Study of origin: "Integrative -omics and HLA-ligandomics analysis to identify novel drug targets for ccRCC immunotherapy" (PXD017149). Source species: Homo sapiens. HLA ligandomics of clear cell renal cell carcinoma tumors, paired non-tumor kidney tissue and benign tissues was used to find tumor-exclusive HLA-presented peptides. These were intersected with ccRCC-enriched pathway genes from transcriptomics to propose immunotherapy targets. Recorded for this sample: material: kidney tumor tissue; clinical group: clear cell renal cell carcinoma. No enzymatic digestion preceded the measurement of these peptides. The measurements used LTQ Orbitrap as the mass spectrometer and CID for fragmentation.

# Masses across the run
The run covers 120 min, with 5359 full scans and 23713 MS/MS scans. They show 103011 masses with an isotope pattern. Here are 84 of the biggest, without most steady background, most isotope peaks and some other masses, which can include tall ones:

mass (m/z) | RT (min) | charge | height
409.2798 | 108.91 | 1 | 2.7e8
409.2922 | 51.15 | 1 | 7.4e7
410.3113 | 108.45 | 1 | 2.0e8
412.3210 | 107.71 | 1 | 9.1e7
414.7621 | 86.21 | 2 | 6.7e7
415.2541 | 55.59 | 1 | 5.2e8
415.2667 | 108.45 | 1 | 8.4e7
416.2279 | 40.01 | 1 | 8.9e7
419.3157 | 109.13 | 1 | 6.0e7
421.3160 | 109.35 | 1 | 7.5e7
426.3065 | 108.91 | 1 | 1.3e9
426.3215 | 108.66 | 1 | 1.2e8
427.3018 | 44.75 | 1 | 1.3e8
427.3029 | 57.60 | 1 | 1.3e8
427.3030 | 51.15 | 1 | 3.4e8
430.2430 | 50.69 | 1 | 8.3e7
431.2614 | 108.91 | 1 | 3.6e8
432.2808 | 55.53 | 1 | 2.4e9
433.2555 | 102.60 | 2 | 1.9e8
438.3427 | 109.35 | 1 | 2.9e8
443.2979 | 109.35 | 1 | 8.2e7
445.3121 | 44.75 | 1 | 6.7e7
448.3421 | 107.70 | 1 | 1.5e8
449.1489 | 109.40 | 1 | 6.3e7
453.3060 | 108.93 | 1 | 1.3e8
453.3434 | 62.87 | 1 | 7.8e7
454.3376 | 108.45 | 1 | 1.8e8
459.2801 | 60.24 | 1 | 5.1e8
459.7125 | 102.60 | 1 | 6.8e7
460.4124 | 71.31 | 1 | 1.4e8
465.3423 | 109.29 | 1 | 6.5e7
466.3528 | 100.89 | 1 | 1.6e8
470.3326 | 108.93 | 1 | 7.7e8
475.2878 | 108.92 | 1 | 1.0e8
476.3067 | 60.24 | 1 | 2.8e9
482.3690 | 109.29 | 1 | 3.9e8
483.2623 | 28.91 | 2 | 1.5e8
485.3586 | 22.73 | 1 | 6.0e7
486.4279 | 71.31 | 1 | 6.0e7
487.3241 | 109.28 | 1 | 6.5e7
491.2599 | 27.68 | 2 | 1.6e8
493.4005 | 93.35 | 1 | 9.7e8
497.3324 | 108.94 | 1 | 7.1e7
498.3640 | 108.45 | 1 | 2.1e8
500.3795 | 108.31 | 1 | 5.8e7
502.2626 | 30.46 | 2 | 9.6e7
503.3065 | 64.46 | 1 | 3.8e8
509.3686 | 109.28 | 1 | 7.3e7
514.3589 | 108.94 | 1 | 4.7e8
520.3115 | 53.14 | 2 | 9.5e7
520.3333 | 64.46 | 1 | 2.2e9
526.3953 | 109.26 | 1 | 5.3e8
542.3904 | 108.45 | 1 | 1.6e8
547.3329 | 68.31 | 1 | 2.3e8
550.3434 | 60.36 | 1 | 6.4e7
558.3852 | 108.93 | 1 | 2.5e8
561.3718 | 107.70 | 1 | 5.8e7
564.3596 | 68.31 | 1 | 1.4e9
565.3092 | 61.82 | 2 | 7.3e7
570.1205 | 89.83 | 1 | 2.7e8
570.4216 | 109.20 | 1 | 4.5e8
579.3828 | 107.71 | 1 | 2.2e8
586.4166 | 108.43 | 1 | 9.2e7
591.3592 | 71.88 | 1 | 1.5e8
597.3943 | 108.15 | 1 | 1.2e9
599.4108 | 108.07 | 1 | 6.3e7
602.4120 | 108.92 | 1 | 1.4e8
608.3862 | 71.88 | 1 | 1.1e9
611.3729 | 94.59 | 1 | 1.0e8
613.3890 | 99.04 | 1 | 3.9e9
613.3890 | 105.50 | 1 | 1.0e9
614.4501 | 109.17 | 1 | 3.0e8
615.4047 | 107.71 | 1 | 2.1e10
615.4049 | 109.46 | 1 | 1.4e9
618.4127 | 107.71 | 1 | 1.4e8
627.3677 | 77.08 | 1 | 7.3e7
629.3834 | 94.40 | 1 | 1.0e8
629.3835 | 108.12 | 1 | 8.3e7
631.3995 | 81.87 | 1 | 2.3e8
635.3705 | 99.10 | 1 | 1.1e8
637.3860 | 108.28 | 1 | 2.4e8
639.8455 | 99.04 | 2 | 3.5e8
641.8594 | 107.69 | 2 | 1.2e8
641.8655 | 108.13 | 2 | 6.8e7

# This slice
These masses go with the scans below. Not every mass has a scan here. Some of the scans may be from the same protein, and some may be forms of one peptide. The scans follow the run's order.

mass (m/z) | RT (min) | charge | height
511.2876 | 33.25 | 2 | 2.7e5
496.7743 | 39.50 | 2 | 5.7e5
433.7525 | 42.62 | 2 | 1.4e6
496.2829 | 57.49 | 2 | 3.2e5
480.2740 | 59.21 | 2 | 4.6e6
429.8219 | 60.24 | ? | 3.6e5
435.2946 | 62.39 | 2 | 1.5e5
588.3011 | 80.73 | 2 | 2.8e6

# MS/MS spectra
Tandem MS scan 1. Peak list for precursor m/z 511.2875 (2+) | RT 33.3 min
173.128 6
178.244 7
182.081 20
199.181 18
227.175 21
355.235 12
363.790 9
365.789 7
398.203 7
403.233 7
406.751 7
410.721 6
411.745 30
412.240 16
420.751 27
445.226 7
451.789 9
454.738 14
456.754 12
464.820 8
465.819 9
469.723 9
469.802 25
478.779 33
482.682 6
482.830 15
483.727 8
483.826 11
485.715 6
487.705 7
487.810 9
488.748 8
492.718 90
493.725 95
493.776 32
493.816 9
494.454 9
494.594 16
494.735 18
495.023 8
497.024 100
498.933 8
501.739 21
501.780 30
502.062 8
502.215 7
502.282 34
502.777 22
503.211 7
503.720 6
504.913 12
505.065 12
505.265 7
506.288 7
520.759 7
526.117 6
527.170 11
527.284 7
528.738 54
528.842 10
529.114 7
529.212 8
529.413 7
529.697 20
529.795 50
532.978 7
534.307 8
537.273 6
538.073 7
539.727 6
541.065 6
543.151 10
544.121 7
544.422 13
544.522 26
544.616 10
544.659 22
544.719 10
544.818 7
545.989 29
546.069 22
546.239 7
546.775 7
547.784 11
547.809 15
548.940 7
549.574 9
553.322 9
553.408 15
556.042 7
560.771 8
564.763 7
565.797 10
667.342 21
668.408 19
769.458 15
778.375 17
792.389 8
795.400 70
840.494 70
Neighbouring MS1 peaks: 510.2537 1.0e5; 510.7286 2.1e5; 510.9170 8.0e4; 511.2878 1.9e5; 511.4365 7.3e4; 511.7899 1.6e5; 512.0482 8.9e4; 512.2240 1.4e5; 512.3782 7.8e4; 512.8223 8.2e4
Marked peaks: 182.081 y1, 667.342 y6, 795.400 y7, 398.203 y7++, 227.175 b2, 355.235 b3, 668.408 b6, 769.458 b7, 840.494 b8, 420.751 b8++, 778.375 y7-NH3, 411.745 b8-H2O++, 412.240 b8-NH3++, 199.181 a2, 502.282 prec-H2O++, 502.777 prec-NH3++
Assignment: ILQKGQTAY
Certainty: very high, 98%
Other possibilities: nothing close

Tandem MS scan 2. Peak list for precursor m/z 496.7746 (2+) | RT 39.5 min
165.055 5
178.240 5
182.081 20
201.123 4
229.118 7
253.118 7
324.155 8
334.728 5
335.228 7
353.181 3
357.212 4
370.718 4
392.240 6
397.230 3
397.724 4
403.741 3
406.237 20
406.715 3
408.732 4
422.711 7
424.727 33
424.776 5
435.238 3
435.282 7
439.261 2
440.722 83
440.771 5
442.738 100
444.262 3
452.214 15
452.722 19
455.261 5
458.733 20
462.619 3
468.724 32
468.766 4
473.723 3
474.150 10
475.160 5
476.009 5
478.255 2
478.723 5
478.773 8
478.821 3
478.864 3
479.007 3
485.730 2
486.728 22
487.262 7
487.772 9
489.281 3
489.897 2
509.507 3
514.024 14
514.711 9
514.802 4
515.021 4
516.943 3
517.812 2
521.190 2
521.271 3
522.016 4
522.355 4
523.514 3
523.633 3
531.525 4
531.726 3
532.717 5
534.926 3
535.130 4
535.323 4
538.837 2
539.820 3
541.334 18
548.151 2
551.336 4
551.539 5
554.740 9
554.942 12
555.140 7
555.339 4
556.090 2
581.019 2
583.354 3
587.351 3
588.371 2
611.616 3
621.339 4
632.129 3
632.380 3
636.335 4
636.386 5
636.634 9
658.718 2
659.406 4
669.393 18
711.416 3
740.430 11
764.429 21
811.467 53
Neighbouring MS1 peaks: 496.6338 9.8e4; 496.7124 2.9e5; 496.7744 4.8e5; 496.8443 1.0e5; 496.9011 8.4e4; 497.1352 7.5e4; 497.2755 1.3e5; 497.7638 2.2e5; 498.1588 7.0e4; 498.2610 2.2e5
Marked peaks: 182.081 y1, 253.118 y2, 324.155 y3, 452.214 y4, 636.335 y6, 764.429 y7, 229.118 b2, 357.212 b3, 541.334 b5, 669.393 b6, 740.430 b7, 370.718 b7++, 811.467 b8, 406.237 b8++, 397.230 b8-H2O++, 397.724 b8-NH3++, 201.123 a2, 487.772 prec-H2O++
Assignment: VEKALQAAY
Certainty: very high, 99%
Other possibilities: nothing close

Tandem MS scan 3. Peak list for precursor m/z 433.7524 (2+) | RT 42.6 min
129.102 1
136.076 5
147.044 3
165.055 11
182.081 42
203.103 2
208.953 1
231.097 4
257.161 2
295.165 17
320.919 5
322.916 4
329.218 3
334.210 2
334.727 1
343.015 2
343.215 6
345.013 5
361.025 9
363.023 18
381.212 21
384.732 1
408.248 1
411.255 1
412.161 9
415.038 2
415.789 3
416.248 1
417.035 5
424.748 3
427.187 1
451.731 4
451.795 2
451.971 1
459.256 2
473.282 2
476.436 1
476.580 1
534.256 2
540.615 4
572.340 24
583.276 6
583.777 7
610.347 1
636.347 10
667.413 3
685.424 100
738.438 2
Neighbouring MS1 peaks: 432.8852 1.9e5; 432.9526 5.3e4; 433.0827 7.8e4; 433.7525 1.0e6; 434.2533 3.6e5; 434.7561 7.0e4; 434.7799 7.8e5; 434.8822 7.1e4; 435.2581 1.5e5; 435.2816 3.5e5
Marked peaks: 182.081 y1, 295.165 y2, 408.248 y3, 610.347 y5, 738.438 y6, 257.161 b3, 459.256 b5, 572.340 b6, 685.424 b7, 343.215 b7++, 667.413 b7-H2O, 334.210 b7-H2O++, 424.748 prec-H2O++, 203.103 int TT, 136.076 immonium Y
Assignment: AGKTTILY
Certainty: high, 95%
Other possibilities: nothing close

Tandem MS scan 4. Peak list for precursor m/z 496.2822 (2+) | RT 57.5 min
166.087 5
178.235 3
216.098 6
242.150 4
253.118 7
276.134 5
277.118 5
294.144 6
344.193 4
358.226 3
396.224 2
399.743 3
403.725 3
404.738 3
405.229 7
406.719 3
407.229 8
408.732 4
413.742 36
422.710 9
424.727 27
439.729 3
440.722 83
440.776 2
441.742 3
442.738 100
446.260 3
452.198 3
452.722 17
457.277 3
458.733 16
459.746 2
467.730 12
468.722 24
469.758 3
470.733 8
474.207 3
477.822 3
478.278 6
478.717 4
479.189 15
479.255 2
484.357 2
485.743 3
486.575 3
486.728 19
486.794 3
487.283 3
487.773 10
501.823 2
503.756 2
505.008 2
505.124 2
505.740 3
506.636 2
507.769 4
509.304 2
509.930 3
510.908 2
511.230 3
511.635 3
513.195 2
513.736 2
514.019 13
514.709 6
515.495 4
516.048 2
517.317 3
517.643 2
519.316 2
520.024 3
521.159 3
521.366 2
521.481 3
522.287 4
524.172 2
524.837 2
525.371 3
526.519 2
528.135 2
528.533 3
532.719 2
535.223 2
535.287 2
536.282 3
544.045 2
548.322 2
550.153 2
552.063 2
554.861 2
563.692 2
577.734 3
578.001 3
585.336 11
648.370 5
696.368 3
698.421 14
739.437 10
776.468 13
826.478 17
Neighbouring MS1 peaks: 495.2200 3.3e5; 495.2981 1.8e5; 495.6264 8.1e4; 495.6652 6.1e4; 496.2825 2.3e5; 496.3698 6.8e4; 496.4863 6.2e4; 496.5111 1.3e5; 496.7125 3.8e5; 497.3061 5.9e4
Marked peaks: 166.087 y1, 294.144 y2, 407.229 y3, 535.287 y4, 648.370 y5, 776.468 y6, 216.098 b2, 344.193 b3, 457.277 b4, 585.336 b5, 698.421 b6, 826.478 b7, 413.742 b7++, 276.134 y2-H2O, 277.118 y2-NH3, 404.738 b7-H2O++, 405.229 b7-NH3++, 487.773 prec-NH3++
Assignment: SQKLQIQF
Certainty: very high, 99%
Other possibilities: nothing close

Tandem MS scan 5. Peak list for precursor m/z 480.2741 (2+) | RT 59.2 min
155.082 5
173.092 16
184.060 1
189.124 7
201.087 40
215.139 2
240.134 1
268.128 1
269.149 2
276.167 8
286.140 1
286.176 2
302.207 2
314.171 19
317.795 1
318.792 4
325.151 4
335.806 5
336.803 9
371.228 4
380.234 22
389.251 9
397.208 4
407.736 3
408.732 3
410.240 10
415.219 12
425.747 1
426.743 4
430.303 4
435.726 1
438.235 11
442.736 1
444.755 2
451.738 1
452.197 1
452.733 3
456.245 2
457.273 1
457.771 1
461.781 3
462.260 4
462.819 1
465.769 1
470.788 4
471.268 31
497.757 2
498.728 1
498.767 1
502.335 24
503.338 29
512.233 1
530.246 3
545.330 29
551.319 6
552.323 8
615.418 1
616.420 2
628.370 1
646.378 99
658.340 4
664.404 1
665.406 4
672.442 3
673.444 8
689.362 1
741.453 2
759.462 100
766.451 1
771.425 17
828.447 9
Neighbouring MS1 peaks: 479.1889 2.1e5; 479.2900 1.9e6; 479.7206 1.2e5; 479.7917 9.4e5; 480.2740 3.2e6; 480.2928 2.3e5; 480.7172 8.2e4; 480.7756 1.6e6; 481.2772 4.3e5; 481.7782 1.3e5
Marked peaks: 189.124 y2, 302.207 y3, 430.303 y4, 545.330 y5, 646.378 y6, 759.462 y7, 380.234 y7++, 444.755 y8++, 201.087 b2, 314.171 b3, 415.219 b4, 530.246 b5, 658.340 b6, 771.425 b7, 828.447 b8, 628.370 y6-H2O, 741.453 y7-H2O, 371.228 y7-H2O++, 397.208 b4-H2O, 512.233 b5-H2O, 173.092 a2, 286.176 a3, 471.268 prec-H2O++, 215.139 int IT
Assignment: AEITDKLGL
Certainty: very high, 99%
Other possibilities: nothing close
Likely interfering peptide: EGVGILLTR, 2+, precursor 479.29. Ions: 276.167 y2, 286.140 b3, 389.251 y3, 456.245 b5, 502.335 y4, 615.418 y5, 672.442 y6

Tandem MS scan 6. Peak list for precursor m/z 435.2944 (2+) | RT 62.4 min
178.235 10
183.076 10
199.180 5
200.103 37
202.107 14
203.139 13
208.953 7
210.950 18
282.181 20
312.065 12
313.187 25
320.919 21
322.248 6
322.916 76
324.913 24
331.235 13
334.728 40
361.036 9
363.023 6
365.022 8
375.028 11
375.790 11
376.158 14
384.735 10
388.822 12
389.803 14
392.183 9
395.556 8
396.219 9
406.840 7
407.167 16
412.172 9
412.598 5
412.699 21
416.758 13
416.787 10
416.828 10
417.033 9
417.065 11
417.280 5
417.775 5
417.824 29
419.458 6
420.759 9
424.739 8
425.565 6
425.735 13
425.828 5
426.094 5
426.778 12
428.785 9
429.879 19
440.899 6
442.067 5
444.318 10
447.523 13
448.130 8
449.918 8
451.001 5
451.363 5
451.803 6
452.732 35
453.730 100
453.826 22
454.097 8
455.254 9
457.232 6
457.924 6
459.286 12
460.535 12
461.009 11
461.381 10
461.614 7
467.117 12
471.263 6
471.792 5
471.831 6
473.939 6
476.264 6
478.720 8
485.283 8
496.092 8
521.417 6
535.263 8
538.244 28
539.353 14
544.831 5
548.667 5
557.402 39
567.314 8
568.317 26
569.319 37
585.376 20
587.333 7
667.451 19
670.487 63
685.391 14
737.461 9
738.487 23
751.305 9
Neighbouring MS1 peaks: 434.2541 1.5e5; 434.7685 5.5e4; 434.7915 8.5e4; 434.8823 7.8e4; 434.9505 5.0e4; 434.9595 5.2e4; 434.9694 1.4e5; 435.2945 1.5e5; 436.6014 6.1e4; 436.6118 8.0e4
Marked peaks: 203.139 y2, 331.235 y3, 444.318 y4, 557.402 y5, 670.487 y6, 200.103 b2, 313.187 b3, 539.353 b5, 667.451 b6, 738.487 b7, 183.076 b2-NH3, 426.778 prec-NH3++
Assignment: AQILLKAL
Certainty: low, 50%
Other possibilities: AQLILKAI [low, 50%]
The I/L forms fit the peaks equally well.

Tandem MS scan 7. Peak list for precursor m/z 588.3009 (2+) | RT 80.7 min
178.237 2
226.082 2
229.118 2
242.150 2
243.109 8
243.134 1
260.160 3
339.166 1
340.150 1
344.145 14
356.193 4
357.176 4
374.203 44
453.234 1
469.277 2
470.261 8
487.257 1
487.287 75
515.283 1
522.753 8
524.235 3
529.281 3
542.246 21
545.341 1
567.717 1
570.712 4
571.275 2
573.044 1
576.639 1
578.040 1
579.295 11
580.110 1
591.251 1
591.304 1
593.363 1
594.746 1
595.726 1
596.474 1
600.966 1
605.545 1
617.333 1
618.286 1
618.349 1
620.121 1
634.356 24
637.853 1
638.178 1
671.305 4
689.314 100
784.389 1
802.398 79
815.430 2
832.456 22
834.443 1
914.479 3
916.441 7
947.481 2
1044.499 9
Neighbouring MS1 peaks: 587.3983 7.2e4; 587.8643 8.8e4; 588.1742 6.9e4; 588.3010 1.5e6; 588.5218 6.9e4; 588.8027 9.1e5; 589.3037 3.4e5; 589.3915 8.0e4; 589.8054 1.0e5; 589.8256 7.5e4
Marked peaks: 260.160 y2, 374.203 y3, 487.287 y4, 634.356 y5, 832.456 y7, 947.481 y8, 229.118 b2, 344.145 b3, 542.246 b5, 689.314 b6, 802.398 b7, 916.441 b8, 1044.499 b9, 242.150 y2-H2O, 243.134 y2-NH3, 356.193 y3-H2O, 357.176 y3-NH3, 469.277 y4-H2O, 470.261 y4-NH3, 617.333 y5-NH3, 815.430 y7-NH3, 524.235 b5-H2O, 671.305 b6-H2O, 784.389 b7-H2O, 579.295 prec-H2O++, 243.109 int NQ
Assignment: VEDPTFLNQL
Certainty: very high, 99%
Other possibilities: nothing close

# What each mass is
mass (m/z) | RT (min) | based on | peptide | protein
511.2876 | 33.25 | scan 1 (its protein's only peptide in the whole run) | ILQKGQTAY | ZMYM1 (or a close relative) (rests on one peptide)
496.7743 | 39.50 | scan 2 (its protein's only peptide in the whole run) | VEKALQAAY | AKR7A2 (or a close relative) (rests on one peptide)
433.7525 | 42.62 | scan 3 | AGKTTILY | ARF1 (or a close relative)
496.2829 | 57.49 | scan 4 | SQKLQIQF | AKAP9
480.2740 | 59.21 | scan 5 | AEITDKLGL | ARF1 (or a close relative)
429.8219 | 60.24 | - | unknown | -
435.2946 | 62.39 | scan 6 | AQILLKAL (I or L uncertain) | EIF3K (or a close relative)
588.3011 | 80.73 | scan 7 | VEDPTFLNQL | DYNC1H1

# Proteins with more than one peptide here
- Scans 3 and 5: 2 peptides of ADP-ribosylation factor 1 (ARF1, P84077). These scans cover residues 28-35 and 137-145 of its 181 residues. Each could also come from a close relative.